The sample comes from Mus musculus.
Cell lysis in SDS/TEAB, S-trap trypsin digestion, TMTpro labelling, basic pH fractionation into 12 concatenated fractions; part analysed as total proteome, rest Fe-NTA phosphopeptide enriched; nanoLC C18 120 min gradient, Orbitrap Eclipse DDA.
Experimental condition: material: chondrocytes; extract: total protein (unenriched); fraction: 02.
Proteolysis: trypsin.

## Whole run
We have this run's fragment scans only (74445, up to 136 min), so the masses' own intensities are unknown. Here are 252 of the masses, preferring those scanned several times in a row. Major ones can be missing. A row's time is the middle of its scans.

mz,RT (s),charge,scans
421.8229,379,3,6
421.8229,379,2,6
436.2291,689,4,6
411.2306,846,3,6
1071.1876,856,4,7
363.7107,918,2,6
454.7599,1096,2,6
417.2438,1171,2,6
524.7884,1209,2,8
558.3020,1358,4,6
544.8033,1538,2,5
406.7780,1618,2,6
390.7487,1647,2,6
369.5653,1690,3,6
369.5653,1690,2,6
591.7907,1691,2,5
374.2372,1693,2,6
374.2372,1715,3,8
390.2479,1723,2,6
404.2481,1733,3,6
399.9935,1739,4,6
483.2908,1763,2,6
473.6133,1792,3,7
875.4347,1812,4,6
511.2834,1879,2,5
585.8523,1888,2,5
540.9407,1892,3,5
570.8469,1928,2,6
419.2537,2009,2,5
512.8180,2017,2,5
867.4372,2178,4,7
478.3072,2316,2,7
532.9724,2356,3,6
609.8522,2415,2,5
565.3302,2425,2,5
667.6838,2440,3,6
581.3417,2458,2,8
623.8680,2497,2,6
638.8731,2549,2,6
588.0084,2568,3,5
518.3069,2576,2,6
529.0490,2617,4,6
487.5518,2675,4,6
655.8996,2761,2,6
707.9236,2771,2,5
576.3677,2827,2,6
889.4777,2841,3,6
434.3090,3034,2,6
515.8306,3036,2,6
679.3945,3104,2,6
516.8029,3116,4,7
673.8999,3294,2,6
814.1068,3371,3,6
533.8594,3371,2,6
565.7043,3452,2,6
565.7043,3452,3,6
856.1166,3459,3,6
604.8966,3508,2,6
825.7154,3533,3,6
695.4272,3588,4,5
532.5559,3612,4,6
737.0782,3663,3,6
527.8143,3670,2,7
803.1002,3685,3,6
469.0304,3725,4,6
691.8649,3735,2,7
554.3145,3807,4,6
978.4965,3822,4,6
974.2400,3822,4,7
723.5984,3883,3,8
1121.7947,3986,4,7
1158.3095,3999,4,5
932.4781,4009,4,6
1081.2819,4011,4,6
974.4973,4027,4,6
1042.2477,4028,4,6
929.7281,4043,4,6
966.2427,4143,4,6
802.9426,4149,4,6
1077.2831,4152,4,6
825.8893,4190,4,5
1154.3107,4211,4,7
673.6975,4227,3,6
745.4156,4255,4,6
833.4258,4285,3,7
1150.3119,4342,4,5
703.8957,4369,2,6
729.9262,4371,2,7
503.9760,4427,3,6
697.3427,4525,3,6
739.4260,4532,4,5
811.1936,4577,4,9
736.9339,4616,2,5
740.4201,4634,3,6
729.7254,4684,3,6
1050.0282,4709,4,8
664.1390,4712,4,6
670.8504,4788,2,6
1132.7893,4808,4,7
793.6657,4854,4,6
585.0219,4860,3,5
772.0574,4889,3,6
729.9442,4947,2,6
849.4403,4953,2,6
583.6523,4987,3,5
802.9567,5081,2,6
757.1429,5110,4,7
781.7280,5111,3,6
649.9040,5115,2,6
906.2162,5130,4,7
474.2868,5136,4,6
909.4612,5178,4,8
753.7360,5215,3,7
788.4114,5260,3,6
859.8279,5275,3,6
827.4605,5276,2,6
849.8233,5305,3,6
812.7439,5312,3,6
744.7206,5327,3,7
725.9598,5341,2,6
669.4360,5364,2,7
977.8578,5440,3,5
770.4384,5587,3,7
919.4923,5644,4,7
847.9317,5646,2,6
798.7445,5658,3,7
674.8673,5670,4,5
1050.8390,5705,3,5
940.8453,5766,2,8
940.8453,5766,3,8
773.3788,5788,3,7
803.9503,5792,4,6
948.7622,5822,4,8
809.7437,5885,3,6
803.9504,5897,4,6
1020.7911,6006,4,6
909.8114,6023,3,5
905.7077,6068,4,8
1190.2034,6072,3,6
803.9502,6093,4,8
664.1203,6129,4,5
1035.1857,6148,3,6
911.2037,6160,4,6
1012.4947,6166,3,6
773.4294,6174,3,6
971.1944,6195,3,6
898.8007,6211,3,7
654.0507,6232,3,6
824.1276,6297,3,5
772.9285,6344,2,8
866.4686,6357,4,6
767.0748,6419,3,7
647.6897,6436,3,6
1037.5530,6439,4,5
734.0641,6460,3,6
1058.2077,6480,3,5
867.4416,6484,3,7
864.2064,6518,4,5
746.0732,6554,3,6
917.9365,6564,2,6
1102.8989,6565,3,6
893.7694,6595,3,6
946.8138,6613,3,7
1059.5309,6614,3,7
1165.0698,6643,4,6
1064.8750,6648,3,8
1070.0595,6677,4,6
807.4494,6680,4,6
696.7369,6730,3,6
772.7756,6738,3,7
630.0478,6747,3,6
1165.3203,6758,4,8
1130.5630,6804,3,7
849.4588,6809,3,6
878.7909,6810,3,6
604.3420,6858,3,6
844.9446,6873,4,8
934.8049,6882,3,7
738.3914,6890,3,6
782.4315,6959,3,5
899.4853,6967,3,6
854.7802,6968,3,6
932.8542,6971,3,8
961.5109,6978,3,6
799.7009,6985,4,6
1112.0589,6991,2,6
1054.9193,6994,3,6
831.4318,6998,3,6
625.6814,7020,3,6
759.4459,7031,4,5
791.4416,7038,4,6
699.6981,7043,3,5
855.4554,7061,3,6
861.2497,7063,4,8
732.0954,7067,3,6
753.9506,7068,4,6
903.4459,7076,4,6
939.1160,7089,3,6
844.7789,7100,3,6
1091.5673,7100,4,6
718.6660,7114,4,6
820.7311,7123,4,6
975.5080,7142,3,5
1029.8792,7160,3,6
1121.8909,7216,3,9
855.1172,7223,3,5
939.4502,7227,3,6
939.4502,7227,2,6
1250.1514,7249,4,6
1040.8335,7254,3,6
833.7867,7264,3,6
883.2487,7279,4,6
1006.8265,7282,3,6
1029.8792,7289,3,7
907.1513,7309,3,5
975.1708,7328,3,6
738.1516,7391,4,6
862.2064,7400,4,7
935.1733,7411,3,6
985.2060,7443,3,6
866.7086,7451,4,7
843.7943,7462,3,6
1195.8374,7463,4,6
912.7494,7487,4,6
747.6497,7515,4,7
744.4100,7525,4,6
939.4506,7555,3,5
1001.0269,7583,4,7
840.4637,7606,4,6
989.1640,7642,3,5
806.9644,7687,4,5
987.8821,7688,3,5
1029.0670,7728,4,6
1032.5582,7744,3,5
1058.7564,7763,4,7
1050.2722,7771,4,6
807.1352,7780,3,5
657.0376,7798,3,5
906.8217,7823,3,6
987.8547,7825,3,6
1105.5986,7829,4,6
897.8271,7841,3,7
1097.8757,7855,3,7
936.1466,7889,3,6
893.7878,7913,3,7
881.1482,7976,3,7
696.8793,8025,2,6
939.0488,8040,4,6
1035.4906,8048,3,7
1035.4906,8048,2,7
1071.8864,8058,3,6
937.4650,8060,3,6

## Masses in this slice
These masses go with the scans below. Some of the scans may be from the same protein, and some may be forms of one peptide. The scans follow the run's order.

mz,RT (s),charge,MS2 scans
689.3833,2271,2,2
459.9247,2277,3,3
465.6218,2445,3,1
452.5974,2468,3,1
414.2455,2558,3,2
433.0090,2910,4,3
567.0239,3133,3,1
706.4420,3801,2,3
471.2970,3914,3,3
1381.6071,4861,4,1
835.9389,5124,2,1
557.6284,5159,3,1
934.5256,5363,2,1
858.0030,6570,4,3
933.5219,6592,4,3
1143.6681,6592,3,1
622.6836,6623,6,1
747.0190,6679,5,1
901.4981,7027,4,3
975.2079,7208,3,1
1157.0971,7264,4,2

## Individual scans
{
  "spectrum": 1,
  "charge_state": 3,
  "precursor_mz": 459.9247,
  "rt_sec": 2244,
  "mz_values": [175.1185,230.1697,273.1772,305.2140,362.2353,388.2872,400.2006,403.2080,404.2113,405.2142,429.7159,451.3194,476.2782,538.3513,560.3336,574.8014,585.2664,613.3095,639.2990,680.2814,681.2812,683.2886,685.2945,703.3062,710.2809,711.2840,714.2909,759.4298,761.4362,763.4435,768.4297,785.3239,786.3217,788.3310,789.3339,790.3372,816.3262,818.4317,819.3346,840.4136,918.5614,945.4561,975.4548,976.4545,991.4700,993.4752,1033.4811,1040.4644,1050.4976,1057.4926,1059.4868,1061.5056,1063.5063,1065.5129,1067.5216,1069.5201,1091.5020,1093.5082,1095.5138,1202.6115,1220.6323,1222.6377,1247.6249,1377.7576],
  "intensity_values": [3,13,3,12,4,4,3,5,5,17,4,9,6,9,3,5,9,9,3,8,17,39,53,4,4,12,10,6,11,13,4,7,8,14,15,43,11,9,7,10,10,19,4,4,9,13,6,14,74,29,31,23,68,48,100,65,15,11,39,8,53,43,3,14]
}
Marked peaks:
y1 451.32
y2 538.35
b1 362.24
b2 476.28
b6 840.41
prec 1377.76
whole tag 305.21
Sequence: [TMTpro]-GNVAGDSK[TMTpro] plus a sodium ion in place of a proton (+21.982 Da), site not determined, probability 25%
Source protein: Elongation factor 1-alpha 1 (Eef1a1, P10126), if the peptide is right

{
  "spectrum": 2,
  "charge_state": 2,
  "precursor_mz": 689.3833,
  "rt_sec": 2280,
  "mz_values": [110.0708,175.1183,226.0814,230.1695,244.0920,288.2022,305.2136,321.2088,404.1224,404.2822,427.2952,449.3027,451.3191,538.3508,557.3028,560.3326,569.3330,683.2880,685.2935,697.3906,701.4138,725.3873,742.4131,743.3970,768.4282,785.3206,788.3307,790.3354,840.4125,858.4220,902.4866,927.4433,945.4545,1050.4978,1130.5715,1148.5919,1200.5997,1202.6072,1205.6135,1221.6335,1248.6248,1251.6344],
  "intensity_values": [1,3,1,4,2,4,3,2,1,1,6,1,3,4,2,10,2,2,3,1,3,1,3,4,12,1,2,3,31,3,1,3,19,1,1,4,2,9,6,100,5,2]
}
Marked peaks:
y1 451.32
y2 538.35
y6 902.49
b6 840.41
b7 927.44
whole tag 305.21
Sequence: [TMTpro]-GNVAGDSK[TMTpro] plus a sodium ion in place of a proton (+21.982 Da), site not determined, probability 35%
Source protein: Elongation factor 1-alpha 1 (Eef1a1, P10126), if the peptide is right

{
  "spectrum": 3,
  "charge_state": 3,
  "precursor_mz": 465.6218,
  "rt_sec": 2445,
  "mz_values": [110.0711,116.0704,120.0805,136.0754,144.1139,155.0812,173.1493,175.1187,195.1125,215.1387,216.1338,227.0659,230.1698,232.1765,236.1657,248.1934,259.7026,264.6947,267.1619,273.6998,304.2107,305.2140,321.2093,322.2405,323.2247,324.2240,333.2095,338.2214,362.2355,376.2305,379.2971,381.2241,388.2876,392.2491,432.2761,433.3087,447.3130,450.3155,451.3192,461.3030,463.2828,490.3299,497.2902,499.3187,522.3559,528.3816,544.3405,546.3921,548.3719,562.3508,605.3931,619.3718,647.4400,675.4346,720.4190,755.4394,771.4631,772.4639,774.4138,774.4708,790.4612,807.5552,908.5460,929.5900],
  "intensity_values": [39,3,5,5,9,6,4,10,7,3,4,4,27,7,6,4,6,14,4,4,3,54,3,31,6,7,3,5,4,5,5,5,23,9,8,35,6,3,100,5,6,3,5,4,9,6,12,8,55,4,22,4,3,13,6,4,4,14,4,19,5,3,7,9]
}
Marked peaks:
y1 451.32
y2 548.37
y3 605.39
y4 720.42
b1 433.31
b2 546.39
b2^2 273.70
b3 675.43
b3^2 338.22
b4 790.46
b2-18 528.38
b2-18^2 264.69
a3 647.44
int GP 155.08
whole tag 305.21
Sequence: [TMTpro]-KLEDGPK[TMTpro], probability 60%
Source protein: Elongation factor 1-alpha 1 (Eef1a1, P10126), if the peptide is right

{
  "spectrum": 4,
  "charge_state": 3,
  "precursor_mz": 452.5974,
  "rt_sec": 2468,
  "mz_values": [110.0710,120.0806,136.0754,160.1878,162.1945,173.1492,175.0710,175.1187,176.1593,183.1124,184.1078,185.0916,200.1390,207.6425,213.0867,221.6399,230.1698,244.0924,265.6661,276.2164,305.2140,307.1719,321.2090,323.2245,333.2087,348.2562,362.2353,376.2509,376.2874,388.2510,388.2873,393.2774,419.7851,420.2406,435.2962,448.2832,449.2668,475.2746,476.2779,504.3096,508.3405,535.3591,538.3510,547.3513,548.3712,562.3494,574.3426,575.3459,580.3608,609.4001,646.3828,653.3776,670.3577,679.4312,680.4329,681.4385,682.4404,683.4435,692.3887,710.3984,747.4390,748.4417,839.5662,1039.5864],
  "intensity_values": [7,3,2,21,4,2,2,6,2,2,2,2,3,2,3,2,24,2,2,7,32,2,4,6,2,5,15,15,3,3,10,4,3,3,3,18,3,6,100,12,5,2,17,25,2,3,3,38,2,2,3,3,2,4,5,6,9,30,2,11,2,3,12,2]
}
Marked peaks:
y2 538.35
y3 653.38
y4 710.40
b1 362.24
b2 476.28
b3 575.35
b4 646.38
y4-18 692.39
a2 448.28
a3 547.35
int AGD 244.09
whole tag 305.21
Sequence: [TMTpro]-GNVAGDSK[TMTpro], probability 99%
Source protein: Elongation factor 1-alpha 1 (Eef1a1, P10126)

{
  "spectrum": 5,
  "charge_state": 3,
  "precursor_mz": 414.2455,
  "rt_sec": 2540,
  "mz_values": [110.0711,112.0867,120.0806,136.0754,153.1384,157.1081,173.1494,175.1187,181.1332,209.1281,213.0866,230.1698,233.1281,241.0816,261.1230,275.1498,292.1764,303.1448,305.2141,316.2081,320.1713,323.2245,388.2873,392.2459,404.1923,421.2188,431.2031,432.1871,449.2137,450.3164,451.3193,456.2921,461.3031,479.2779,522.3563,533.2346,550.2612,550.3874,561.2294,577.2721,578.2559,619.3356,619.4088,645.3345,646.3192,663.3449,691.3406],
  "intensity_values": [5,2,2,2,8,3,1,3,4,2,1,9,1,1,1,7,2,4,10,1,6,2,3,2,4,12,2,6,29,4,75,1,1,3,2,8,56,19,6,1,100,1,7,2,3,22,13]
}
Marked peaks:
y1 451.32
y2 550.39
b2 320.17
b3 449.21
b4 578.26
b5 691.34
b2-17 303.14
b3-18 431.20
b3-17 432.19
b4-17 561.23
a2 292.18
a3 421.22
a4 550.26
a5 663.34
imm(R-17) 112.09
imm(Y) 136.08
whole tag 305.21
Sequence: RYEEIVK[TMTpro], probability 99%
Source protein: Elongation factor 1-alpha 1 (Eef1a1, P10126)

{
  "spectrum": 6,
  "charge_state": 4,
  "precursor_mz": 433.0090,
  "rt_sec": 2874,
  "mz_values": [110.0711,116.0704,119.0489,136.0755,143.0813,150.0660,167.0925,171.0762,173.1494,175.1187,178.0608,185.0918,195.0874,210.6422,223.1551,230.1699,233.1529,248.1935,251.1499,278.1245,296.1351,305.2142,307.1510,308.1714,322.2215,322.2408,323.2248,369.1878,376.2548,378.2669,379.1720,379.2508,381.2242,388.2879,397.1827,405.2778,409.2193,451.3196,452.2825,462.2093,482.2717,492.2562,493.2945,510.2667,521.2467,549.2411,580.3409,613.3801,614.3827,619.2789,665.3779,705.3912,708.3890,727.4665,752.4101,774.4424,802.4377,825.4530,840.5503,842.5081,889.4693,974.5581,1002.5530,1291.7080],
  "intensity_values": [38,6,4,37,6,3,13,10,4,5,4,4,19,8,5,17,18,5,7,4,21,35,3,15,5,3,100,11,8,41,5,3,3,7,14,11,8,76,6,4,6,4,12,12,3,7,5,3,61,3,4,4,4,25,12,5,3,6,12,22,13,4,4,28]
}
Marked peaks:
y1 451.32
y2 614.38
y3 727.47
y4 840.55
b2 493.29
b5 752.41
b6 889.47
b7 1002.55
a7 974.56
int TGH-18 278.12
int TGH 296.14
int GHL 308.17
int TTGH 397.18
int TGHL 409.22
imm(H) 110.07
imm(Y) 136.08
whole tag 305.21
Sequence: [TMTpro]-STTTGHLIYK[TMTpro], probability 99%
Source protein: Elongation factor 1-alpha 1 (Eef1a1, P10126) (or a close relative)

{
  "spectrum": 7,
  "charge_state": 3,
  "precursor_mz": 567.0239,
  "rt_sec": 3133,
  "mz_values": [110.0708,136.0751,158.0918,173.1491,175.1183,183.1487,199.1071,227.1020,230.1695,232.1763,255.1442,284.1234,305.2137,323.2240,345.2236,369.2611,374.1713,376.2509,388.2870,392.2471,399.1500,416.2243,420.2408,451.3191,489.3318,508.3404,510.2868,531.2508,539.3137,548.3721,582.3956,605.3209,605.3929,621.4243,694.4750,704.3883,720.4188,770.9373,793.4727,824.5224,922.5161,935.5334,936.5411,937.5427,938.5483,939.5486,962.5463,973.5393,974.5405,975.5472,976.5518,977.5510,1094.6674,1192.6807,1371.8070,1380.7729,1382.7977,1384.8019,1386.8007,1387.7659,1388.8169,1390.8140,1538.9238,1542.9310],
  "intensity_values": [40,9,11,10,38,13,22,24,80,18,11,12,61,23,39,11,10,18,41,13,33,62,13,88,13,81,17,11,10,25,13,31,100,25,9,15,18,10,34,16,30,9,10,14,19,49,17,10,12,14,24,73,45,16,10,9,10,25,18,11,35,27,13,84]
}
Marked peaks:
y1 451.32
y2 548.37
y3 605.39
y4 720.42
y6 962.55
b1^2 369.26
b4 1094.67
int EDGP 399.15
whole tag 305.21
Sequence: [TMTpro]-K[TMTpro]LEDGPK[TMTpro], probability 98%
Source protein: Elongation factor 1-alpha 1 (Eef1a1, P10126)

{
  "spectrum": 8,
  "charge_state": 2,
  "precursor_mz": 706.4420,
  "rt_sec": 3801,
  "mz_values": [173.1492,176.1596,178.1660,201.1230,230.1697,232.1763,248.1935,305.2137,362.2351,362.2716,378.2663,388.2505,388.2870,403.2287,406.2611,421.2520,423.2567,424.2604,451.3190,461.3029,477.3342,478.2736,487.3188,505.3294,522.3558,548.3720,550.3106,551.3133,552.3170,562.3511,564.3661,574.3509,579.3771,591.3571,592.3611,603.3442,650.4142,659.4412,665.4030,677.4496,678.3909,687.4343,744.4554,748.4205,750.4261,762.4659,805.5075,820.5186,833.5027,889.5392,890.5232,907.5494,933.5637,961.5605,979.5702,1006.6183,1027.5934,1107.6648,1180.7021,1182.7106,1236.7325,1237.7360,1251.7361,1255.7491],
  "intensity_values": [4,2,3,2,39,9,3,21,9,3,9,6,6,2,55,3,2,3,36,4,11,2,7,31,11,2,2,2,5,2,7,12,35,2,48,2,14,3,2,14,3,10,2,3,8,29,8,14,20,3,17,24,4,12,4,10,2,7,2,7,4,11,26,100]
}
Marked peaks:
y1 451.32
y2 522.36
y3 579.38
y4 650.41
y6 820.52
y7 907.55
y8 1006.62
b1 406.26
b2 505.33
b3 592.36
b5 762.47
b6 833.50
b7 890.52
b8 961.56
y3-17 562.35
y7-18 889.54
b2-18 487.32
b3-18 574.35
b4-18 687.43
b5-18 744.46
a1 378.27
a2 477.33
a3 564.37
a6 805.51
a8 933.56
int SL 201.12
whole tag 305.21
Sequence: [TMTpro]-TVSLGAGAK[TMTpro], probability 99%
Source protein: Nucleophosmin (Npm1, Q61937)

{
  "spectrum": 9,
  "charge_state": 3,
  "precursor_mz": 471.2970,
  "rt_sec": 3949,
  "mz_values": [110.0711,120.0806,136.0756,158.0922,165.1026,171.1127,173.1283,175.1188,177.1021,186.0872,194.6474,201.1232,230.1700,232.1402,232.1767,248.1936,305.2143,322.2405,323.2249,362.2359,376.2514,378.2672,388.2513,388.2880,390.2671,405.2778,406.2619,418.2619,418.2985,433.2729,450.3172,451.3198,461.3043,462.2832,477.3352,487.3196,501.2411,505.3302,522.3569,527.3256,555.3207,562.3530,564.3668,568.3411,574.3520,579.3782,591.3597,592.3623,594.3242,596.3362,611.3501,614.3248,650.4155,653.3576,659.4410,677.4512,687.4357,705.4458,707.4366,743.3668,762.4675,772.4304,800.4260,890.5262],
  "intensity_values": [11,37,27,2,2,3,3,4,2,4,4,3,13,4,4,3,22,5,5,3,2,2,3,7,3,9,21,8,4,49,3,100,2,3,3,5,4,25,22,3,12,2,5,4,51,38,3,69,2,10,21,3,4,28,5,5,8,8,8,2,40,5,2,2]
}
Same neutral mass as scan 8, at another charge, but 2 min later. Recurring here: scan 8's b2, b3, b5, b7, y1, y2, y3 and y4.
Marked peaks:
y1 451.32
y2 522.36
y3 579.38
y4 650.42
y5 707.44
b1 406.26
b2 505.33
b3 592.36
b4 705.45
b5 762.47
b7 890.53
y3-17 562.35
b2-18 487.32
b3-18 574.35
b4-18 687.44
a1 378.27
a2 477.34
a3 564.37
a4 677.45
int LG 171.11
int SL-28 173.13
int GAG 186.09
int SL 201.12
whole tag 305.21
Sequence: [TMTpro]-TVSLGAGAK[TMTpro], probability 99%
Source protein: Nucleophosmin (Npm1, Q61937)

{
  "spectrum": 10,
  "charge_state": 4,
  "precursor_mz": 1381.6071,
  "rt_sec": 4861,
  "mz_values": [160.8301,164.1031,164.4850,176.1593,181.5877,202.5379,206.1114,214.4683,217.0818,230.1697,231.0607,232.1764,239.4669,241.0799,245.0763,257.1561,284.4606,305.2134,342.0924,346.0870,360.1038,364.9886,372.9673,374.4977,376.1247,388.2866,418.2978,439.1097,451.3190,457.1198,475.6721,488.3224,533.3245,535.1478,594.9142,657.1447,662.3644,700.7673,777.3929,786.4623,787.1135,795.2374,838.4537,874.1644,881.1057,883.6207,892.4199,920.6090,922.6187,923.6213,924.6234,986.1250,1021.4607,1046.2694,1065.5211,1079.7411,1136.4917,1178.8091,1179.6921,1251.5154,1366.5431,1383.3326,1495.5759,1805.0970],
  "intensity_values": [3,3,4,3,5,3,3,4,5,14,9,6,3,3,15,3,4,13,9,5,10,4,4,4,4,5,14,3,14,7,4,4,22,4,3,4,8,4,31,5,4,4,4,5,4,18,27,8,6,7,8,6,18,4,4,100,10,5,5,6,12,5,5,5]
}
Marked peaks:
y1 451.32
y2 883.62
y4 1079.74
y5 1178.81
y12^3 786.46
b1 418.30
b2 533.32
b3 662.36
b4 777.39
b5 892.42
b6 1021.46
b7 1136.49
b8 1251.52
b9 1366.54
b10 1495.58
int DE-28 217.08
int DD 231.06
int DE 245.08
int DED-18 342.09
int DDD 346.09
int DED 360.10
whole tag 305.21
Sequence: [TMTpro]-LDEDDEDDDEDDEDDEDDDDDDFDEEETEEK[TMTpro]VPVK[TMTpro]K[TMTpro] selected as M+1, probability 90%
Source protein: Nucleophosmin (Npm1, Q61937)

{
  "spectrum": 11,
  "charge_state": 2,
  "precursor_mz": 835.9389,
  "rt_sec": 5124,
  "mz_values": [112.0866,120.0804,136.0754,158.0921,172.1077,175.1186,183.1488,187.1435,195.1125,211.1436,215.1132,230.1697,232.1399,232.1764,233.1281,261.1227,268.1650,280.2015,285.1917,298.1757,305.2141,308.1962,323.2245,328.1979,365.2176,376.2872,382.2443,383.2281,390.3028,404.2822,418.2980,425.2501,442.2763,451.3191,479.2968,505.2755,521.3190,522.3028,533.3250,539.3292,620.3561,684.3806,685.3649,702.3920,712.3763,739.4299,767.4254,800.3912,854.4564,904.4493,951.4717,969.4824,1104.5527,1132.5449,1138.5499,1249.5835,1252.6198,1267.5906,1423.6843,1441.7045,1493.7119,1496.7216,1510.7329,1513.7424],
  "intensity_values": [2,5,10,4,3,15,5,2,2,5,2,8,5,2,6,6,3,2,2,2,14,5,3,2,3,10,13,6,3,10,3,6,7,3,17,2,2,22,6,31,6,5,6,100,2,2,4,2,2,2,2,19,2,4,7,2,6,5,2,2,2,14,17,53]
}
Marked peaks:
y1 175.12
y2 232.14
y4 442.28
y5 539.33
y6 702.39
y8 904.45
y10 1138.55
y11 1267.59
b1 404.28
b2 533.33
b3 620.36
b4 767.43
b5 854.46
b6 969.48
b7 1132.54
y1-17 158.09
y2-17 215.11
y3-17 328.20
y4-17 425.25
y5-17 522.30
y6-17 685.36
y7-17 800.39
y11-18 1249.58
b6-18 951.47
a1 376.29
a4 739.43
a7 1104.55
int PL-28 183.15
int PP 195.11
int PL 211.14
int YP-28 233.13
int YP 261.12
int PLG 268.17
int PPL 308.20
int PPLG 365.22
imm(R-17) 112.09
imm(F) 120.08
imm(Y) 136.08
whole tag 305.21
Sequence: [TMTpro]-VESFSDYPPLGR, probability 99%
Source protein: Elongation factor 1-alpha 1 (Eef1a1, P10126)

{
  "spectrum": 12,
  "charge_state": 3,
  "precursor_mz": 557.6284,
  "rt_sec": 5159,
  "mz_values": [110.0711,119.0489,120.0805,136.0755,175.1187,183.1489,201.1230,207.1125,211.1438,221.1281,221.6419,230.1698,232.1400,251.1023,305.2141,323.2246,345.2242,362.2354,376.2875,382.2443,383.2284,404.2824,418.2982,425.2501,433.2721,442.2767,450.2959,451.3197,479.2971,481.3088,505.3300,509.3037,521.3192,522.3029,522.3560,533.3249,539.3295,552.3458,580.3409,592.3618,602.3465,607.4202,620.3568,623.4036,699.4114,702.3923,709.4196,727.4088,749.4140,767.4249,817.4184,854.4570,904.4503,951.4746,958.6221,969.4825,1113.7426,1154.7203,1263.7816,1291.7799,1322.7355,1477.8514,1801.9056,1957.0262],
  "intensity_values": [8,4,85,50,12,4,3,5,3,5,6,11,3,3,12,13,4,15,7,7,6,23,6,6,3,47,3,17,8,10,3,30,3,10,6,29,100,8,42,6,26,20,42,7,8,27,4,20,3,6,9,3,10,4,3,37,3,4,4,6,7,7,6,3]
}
The same neutral mass as scan 11, in a different charge state. Shared peaks include that scan's b5, b6, y1, y2, y4, y5, y6 and y8.
Marked peaks:
y1 175.12
y2 232.14
y3 345.22
y4 442.28
y4^2 221.64
y5 539.33
y6 702.39
y7 817.42
y8 904.45
b1 404.28
b2 533.32
b3 620.36
b4 767.42
b5 854.46
b6 969.48
y4-17 425.25
y5-17 522.30
b3-18 602.35
b4-18 749.41
b6-18 951.47
a1 376.29
a2 505.33
a3 592.36
int PL-28 183.15
int PL 211.14
imm(F) 120.08
imm(Y) 136.08
whole tag 305.21
Sequence: [TMTpro]-VESFSDYPPLGR, probability 99%
Source protein: Elongation factor 1-alpha 1 (Eef1a1, P10126)

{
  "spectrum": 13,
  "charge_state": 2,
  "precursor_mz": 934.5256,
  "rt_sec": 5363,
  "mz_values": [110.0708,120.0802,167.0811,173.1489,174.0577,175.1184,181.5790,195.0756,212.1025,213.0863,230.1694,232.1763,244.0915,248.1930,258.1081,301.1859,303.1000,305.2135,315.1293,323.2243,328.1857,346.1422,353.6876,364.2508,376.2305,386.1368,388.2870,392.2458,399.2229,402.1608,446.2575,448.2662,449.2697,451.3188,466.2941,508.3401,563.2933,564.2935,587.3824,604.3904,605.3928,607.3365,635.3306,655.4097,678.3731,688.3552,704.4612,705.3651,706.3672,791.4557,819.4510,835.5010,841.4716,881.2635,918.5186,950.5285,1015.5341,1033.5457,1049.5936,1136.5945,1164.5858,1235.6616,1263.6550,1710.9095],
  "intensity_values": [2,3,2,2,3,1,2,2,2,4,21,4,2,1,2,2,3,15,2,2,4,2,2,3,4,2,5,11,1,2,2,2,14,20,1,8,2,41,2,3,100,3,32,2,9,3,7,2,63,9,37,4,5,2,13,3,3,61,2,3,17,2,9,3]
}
Marked peaks:
y1 451.32
y2 508.34
y3 605.39
y4 704.46
y5 835.50
y6 950.53
y7 1049.59
b1 392.25
b2 449.27
b3 564.29
b4 635.33
b5 706.37
b6 819.45
b7 918.52
b8 1033.55
b9 1164.59
b10 1263.66
y3-18 587.38
b5-18 688.36
b8-18 1015.53
a1 364.25
a4 607.34
a5 678.37
a6 791.46
a9 1136.59
a10 1235.66
int GDA 244.09
int DAA 258.11
int GDAA 315.13
int IVD 328.19
int VDM 346.14
int AIVD 399.22
whole tag 305.21
Sequence: [TMTpro]-SGDAAIVDMVPGK[TMTpro], probability 99%
Source protein: Elongation factor 1-alpha 1 (Eef1a1, P10126)

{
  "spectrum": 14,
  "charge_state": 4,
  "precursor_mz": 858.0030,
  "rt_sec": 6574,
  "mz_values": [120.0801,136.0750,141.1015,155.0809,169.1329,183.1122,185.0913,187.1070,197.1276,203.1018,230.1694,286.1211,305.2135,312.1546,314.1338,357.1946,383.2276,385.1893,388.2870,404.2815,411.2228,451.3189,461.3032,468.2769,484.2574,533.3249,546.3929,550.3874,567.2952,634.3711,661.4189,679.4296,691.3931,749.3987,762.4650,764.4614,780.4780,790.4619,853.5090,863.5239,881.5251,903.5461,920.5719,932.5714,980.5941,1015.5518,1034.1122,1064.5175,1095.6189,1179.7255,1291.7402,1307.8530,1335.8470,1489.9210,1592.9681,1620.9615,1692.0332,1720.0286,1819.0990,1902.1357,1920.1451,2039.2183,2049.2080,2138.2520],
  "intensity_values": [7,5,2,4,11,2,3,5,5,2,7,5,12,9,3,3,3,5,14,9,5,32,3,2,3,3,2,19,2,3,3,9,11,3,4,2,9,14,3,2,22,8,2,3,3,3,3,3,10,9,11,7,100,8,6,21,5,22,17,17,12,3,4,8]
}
Marked peaks:
y1 451.32
y2 550.39
y3 679.43
y4 780.48
y5 881.53
y6 980.59
y7 1095.62
y9 1291.74
b1 404.28
b2 533.32
b3 634.37
b4 691.39
b5 790.46
b6 903.55
b7 1335.85
b9 1489.92
b10 1620.96
b11 1720.03
b12 1819.10
b13 1920.15
b14^2 1034.11
b15 2138.25
y3-18 661.42
y4-18 762.47
b13-18 1902.14
b14-18 2049.21
a7 1307.85
a10 1592.97
a11 1692.03
int PG 155.08
int PV-28 169.13
int TT-18 185.09
int PV 197.13
int TT 203.10
int PGM 286.12
int PVN[Deamidated] 312.15
int PGMV 385.19
int PVN[Deamidated]V 411.22
int PGMVV 484.26
int LK[TMTpro] 546.39
imm(F) 120.08
whole tag 305.21
Sequence: [TMTpro]-VETGVLK[TMTpro]PGMVVTFAPVN[Deamidated]VTTEVK[TMTpro], probability 99%
Source protein: Elongation factor 1-alpha 1 (Eef1a1, P10126)

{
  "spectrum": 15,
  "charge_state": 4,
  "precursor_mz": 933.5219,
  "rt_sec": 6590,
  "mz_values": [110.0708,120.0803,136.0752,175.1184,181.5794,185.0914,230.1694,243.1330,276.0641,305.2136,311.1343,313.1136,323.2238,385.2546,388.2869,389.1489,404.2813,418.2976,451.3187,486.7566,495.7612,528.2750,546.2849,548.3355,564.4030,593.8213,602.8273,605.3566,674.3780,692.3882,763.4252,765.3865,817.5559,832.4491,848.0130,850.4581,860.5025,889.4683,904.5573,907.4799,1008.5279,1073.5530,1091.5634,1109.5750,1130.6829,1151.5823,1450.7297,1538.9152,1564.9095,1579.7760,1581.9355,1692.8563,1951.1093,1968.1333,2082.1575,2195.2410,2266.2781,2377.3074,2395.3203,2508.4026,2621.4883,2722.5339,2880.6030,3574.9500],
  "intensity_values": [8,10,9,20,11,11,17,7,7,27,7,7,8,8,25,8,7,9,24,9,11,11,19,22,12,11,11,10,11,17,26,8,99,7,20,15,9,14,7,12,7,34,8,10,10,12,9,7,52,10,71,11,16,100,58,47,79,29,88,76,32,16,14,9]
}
Marked peaks:
y1 175.12
y3 385.25
y4 817.56
y7 1130.68
y11 1581.94
y12^2 848.01
y13^2 904.56
y14 1968.13
b2 548.34
b3 605.36
b4 692.39
b5 763.43
b6 850.46
b7 907.48
b8 1008.53
b9 1109.58
y11-17 1564.91
y14-17 1951.11
b4-18 674.38
b6-18 832.45
b7-18 889.47
b8-18^2 495.76
b9-18 1091.56
b9-18^2 546.28
b10-18^2 602.83
int LE 243.13
int DC[Carbamidomethyl] 276.06
int LDC[Carbamidomethyl] 389.15
whole tag 305.21
Sequence: K[TMTpro]DGSASGTTLLEALDC[Carbamidomethyl]ILPPTRPTDK[TMTpro]PLR, probability 75%; [TMTpro]-KDGSASGTTLLEALDC[Carbamidomethyl]ILPPTRPTDK[TMTpro]PLR, probability 25%
Source protein: Elongation factor 1-alpha 1 (Eef1a1, P10126)

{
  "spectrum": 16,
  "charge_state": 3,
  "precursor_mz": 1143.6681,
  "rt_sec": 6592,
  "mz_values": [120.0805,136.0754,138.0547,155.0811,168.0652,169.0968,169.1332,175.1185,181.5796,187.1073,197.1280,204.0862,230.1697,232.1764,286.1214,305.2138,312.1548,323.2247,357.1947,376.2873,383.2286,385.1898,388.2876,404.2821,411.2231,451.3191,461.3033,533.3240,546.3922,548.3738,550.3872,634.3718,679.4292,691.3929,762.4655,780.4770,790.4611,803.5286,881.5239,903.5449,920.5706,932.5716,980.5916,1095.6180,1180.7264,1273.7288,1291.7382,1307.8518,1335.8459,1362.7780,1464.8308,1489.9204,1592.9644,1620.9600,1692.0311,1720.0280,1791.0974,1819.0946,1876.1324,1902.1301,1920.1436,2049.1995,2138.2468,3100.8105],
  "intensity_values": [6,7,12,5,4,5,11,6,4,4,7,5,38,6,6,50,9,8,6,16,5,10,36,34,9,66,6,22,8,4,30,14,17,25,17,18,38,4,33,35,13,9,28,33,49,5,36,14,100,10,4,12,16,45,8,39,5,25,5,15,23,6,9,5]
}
Same neutral mass as scan 14, at another charge and at about the same time. The peaks in common include scan 14's y1, y2, y3, y4, y5, y6, y7 and y9.
Marked peaks:
y1 451.32
y2 550.39
y3 679.43
y4 780.48
y5 881.52
y6 980.59
y7 1095.62
y9 1291.74
y10 1362.78
b1 404.28
b2 533.32
b3 634.37
b4 691.39
b5 790.46
b6 903.54
b7 1335.85
b9 1489.92
b10 1620.96
b11 1720.03
b12 1819.09
b13 1920.14
b15 2138.25
y4-18 762.47
y9-18 1273.73
b13-18 1902.13
b14-18 2049.20
a1 376.29
a7 1307.85
a10 1592.96
a11 1692.03
a12 1791.10
int PG 155.08
int AP 169.10
int PV-28 169.13
int PV 197.13
int PGM 286.12
int PVN[Deamidated] 312.15
int PGMV 385.19
int PVN[Deamidated]V 411.22
int LK[TMTpro] 546.39
imm(F) 120.08
whole tag 305.21
Sequence: [TMTpro]-VETGVLK[TMTpro]PGMVVTFAPVN[Deamidated]VTTEVK[TMTpro], probability 99%
Source protein: Elongation factor 1-alpha 1 (Eef1a1, P10126)

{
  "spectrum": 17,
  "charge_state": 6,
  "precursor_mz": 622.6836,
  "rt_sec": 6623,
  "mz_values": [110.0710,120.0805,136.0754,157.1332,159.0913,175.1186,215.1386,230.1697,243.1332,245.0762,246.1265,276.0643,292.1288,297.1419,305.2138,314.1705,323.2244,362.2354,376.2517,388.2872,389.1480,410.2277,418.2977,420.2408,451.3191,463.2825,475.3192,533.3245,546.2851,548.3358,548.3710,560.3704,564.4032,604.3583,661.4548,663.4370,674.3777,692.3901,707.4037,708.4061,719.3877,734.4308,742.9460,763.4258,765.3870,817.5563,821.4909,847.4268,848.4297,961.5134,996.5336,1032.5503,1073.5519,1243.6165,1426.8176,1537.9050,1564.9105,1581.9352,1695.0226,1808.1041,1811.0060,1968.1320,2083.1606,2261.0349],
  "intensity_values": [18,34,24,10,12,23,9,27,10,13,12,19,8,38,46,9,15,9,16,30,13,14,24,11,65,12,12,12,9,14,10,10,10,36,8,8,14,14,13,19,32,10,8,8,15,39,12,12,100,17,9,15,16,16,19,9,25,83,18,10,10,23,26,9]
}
Marked peaks:
y1 175.12
y4 817.56
y9^3 463.28
y10^2 742.95
y11 1581.94
y12 1695.02
y13 1808.10
y14 1968.13
y15 2083.16
b2 548.34
b4 692.39
b5 763.43
y10-17^2 734.43
y11-17 1564.91
b4-18 674.38
b9-18^2 546.29
int LEA 314.17
int LDC[Carbamidomethyl] 389.15
whole tag 305.21
Sequence: [TMTpro]-KDGSASGTTLLEALDC[Carbamidomethyl]ILPPTRPTDK[TMTpro]PLR, probability 65%; K[TMTpro]DGSASGTTLLEALDC[Carbamidomethyl]ILPPTRPTDK[TMTpro]PLR, probability 20%
Source protein: Elongation factor 1-alpha 1 (Eef1a1, P10126)

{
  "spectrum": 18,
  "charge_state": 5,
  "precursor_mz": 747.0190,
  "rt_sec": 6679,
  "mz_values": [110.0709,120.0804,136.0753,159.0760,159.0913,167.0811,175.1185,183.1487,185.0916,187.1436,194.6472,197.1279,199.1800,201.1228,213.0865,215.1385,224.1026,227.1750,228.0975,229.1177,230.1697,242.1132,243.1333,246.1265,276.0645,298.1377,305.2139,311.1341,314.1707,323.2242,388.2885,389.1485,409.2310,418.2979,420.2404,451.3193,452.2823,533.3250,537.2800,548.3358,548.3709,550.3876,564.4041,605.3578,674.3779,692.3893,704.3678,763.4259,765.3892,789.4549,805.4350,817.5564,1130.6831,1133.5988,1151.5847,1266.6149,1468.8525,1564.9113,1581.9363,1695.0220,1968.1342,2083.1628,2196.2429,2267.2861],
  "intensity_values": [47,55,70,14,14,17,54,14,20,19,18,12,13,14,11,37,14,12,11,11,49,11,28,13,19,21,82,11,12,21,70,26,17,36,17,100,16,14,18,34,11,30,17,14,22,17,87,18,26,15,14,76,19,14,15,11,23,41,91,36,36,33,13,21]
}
Marked peaks:
y1 175.12
y4 817.56
y7 1130.68
y11 1581.94
y12 1695.02
y14 1968.13
y15 2083.16
y16 2196.24
y17 2267.29
b2 548.34
b3 605.36
b4 692.39
b5 763.43
y11-17 1564.91
b4-18 674.38
int LEA 314.17
int LDC[Carbamidomethyl] 389.15
whole tag 305.21
Sequence: [TMTpro]-KDGSASGTTLLEALDC[Carbamidomethyl]ILPPTRPTDK[TMTpro]PLR, probability 90%
Source protein: Elongation factor 1-alpha 1 (Eef1a1, P10126)

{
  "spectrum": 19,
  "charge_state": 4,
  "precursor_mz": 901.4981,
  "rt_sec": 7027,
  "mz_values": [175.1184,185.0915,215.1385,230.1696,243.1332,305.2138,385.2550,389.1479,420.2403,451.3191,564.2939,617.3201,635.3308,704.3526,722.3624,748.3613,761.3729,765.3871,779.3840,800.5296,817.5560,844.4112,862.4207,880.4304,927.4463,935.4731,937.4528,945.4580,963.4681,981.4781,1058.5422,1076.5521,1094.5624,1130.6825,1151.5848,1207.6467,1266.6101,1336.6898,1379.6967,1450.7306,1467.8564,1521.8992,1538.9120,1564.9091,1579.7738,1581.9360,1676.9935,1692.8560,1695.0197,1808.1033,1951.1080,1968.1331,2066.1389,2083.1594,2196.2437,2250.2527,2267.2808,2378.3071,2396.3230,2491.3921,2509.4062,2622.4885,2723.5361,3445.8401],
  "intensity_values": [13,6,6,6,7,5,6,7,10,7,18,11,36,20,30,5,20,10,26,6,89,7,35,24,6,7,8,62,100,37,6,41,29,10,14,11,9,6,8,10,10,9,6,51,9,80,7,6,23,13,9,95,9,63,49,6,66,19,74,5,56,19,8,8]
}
Relative to scan 18, this peptide measures about 128.10 Da lighter. Recurring here: scan 18's y4, y7, y11, y12, y14, y15, y16 and y17. Moved by the same mass: that scan's b2 to 420.24 (b1 here), b4 to 564.29 (b3 here), b5 to 635.33 (b4 here).
Marked peaks:
y1 175.12
y3 385.26
y4 817.56
y7 1130.68
y11 1581.94
y12 1695.02
y13 1808.10
y14 1968.13
y15 2083.16
y16 2196.24
y17 2267.28
y18 2396.32
y19 2509.41
y20 2622.49
y21 2723.54
b1 420.24
b3 564.29
b4 635.33
b5 722.36
b6 779.38
b7 880.43
b8 981.48
b9 1094.56
b10 1207.65
b11 1336.69
y4-17 800.53
y10-17 1467.86
y11-17 1564.91
y14-17 1951.11
y15-17 2066.14
y17-17 2250.25
y18-18 2378.31
y19-18 2491.39
b4-18 617.32
b5-18 704.35
b6-18 761.37
b7-18 862.42
b8-18 963.47
b9-18 1076.55
int TL 215.14
int LE 243.13
int LDC[Carbamidomethyl] 389.15
whole tag 305.21
Sequence: [TMTpro]-DGSASGTTLLEALDC[Carbamidomethyl]ILPPTRPTDK[TMTpro]PLR, probability 99%
Source protein: Elongation factor 1-alpha 1 (Eef1a1, P10126)

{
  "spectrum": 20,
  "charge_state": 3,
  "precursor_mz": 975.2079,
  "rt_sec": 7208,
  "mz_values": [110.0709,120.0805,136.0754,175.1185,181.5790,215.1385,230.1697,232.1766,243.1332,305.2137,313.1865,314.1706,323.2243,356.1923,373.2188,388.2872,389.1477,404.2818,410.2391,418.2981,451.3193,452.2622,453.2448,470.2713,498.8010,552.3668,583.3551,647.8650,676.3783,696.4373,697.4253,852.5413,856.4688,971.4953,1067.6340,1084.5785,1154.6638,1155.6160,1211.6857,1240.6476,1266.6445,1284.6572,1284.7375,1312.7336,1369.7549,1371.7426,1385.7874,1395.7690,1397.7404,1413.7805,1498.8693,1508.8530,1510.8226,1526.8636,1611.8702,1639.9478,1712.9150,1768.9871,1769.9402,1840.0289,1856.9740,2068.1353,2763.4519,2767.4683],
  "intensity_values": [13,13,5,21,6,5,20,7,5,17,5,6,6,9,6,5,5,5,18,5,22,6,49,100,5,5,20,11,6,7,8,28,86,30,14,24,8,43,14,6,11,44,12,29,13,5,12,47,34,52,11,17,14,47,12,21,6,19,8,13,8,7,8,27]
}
Marked peaks:
y1 175.12
y3 373.22
y4 470.27
y5 583.36
y6 696.44
y7 856.47
y8 971.50
y9 1084.58
y10 1155.62
y11 1284.66
y12 1397.74
y13 1510.82
y14 1611.87
y15 1712.92
y16 1769.94
y17 1856.97
b2 852.54
b4^2 498.80
b5 1067.63
b6 1154.66
b7 1211.69
b8 1312.73
b9 1413.78
b10 1526.86
b11 1639.95
b12 1768.99
b13 1840.03
b15 2068.14
y3-17 356.19
y4-18 452.26
y4-17 453.24
y11-18 1266.64
b8-18^2 647.87
b9-18 1395.77
b10-18 1508.85
a8 1284.74
a9 1385.79
a10 1498.87
int TL 215.14
int LE 243.13
int LEA 314.17
int LDC[Carbamidomethyl] 389.15
whole tag 305.21
Sequence: [TMTpro]-K[TMTpro]DGSASGTTLLEALDC[Carbamidomethyl]ILPPTR, probability 99%
Source protein: Elongation factor 1-alpha 1 (Eef1a1, P10126)

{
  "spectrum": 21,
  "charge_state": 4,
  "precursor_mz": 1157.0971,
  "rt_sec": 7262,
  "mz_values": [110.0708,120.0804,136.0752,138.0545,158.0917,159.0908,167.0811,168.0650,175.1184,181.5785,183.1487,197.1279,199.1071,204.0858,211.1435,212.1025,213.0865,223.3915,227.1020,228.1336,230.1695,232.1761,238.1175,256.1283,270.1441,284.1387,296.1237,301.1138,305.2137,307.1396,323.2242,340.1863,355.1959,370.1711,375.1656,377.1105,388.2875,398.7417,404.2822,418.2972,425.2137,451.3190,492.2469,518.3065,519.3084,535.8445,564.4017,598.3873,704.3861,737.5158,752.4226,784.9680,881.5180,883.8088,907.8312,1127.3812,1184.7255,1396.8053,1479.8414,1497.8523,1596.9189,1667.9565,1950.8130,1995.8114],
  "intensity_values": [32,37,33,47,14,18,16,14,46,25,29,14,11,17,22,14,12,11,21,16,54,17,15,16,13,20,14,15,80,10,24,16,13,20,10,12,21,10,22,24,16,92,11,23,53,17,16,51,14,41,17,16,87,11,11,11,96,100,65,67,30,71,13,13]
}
Marked peaks:
y1 451.32
y2 598.39
y4 881.52
b1 737.52
b4^2 535.84
b5 1184.73
b7 1396.81
b8 1497.85
b9 1596.92
b10 1667.96
b8-18 1479.84
int PI-28 183.15
int VP 197.13
int EP-28 199.11
int PI 211.14
int NP 212.10
int PD 213.09
int EP 227.10
int PSA-18 238.12
int PSA 256.13
int PW 284.14
int LEP 340.19
int PISG 355.20
int PSAN 370.17
int YNP 375.17
int DNM[Oxidation] 377.11
imm(F) 120.08
imm(Y) 136.08
imm(W) 159.09
whole tag 305.21
Sequence: [TMTpro]-K[TMTpro]IGYNPDTVAFVPISGWN[Deamidated]GDNM[Oxidation]LEPSANMPWFK[TMTpro], probability 65%; [TMTpro]-K[TMTpro]IGYNPDTVAFVPISGWNGDN[Deamidated]M[Oxidation]LEPSANMPWFK[TMTpro], probability 15%; [TMTpro]-K[TMTpro]IGYNPDTVAFVPISGWNGDNM[Oxidation]LEPSAN[Deamidated]MPWFK[TMTpro], probability 5%
Source protein: Elongation factor 1-alpha 1 (Eef1a1, P10126)

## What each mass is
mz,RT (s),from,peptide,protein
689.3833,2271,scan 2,[TMTpro]-GNVAGDSK[TMTpro] with a sodium ion in place of a proton (+21.982 Da) (unlocalised) (only a guess),"Eef1a1, if the peptide is right"
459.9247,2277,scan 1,"[TMTpro]-GNVAGDSK[TMTpro], carrying a sodium ion in place of a proton (+21.982 Da) at an undetermined site (only a guess)","Eef1a1, if the peptide is right"
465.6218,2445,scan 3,[TMTpro]-KLEDGPK[TMTpro] (uncertain),"Eef1a1, if the peptide is right"
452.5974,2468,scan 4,[TMTpro]-GNVAGDSK[TMTpro],Eef1a1
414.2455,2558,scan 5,RYEEIVK[TMTpro],Eef1a1
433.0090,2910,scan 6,[TMTpro]-STTTGHLIYK[TMTpro],Eef1a1 (or a close relative)
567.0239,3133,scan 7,[TMTpro]-K[TMTpro]LEDGPK[TMTpro],Eef1a1
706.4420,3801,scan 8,[TMTpro]-TVSLGAGAK[TMTpro],Npm1
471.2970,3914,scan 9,[TMTpro]-TVSLGAGAK[TMTpro],Npm1
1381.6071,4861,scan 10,[TMTpro]-LDEDDEDDDEDDEDDEDDDDDDFDEEETEEK[TMTpro]VPVK[TMTpro]K[TMTpro] selected as M+1,Npm1
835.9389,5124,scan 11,[TMTpro]-VESFSDYPPLGR,Eef1a1
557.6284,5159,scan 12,[TMTpro]-VESFSDYPPLGR,Eef1a1
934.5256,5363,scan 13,[TMTpro]-SGDAAIVDMVPGK[TMTpro],Eef1a1
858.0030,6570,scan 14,[TMTpro]-VETGVLK[TMTpro]PGMVVTFAPVN[Deamidated]VTTEVK[TMTpro],Eef1a1
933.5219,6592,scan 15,K[TMTpro]DGSASGTTLLEALDC[Carbamidomethyl]ILPPTRPTDK[TMTpro]PLR (site uncertain),Eef1a1
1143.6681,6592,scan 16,[TMTpro]-VETGVLK[TMTpro]PGMVVTFAPVN[Deamidated]VTTEVK[TMTpro],Eef1a1
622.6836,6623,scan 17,[TMTpro]-KDGSASGTTLLEALDC[Carbamidomethyl]ILPPTRPTDK[TMTpro]PLR (site uncertain),Eef1a1
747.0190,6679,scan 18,[TMTpro]-KDGSASGTTLLEALDC[Carbamidomethyl]ILPPTRPTDK[TMTpro]PLR,Eef1a1
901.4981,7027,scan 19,[TMTpro]-DGSASGTTLLEALDC[Carbamidomethyl]ILPPTRPTDK[TMTpro]PLR,Eef1a1
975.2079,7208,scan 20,[TMTpro]-K[TMTpro]DGSASGTTLLEALDC[Carbamidomethyl]ILPPTR,Eef1a1
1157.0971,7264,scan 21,[TMTpro]-K[TMTpro]IGYNPDTVAFVPISGWN[Deamidated]GDNM[Oxidation]LEPSANMPWFK[TMTpro] (uncertain),Eef1a1

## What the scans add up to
- Scans 4, 5, 6, 7, 11, 12, 13, 14, 15, 16, 17, 18, 19, 20 and 21: 11 peptides of Elongation factor 1-alpha 1 (Eef1a1, P10126). These scans cover residues 21-30, 166-172, 180-212, 219-247, 267-290, 323-330, 386-392, 396-408 and 412-423 of its 462 residues. 1 of the peptides could also come from a close relative. Scans 1, 2 and 3 may belong here too.
- Scans 8, 9 and 10: 2 peptides of Nucleophosmin (Npm1, Q61937). These scans cover residues 46-54 and 158-193 of its 292 residues.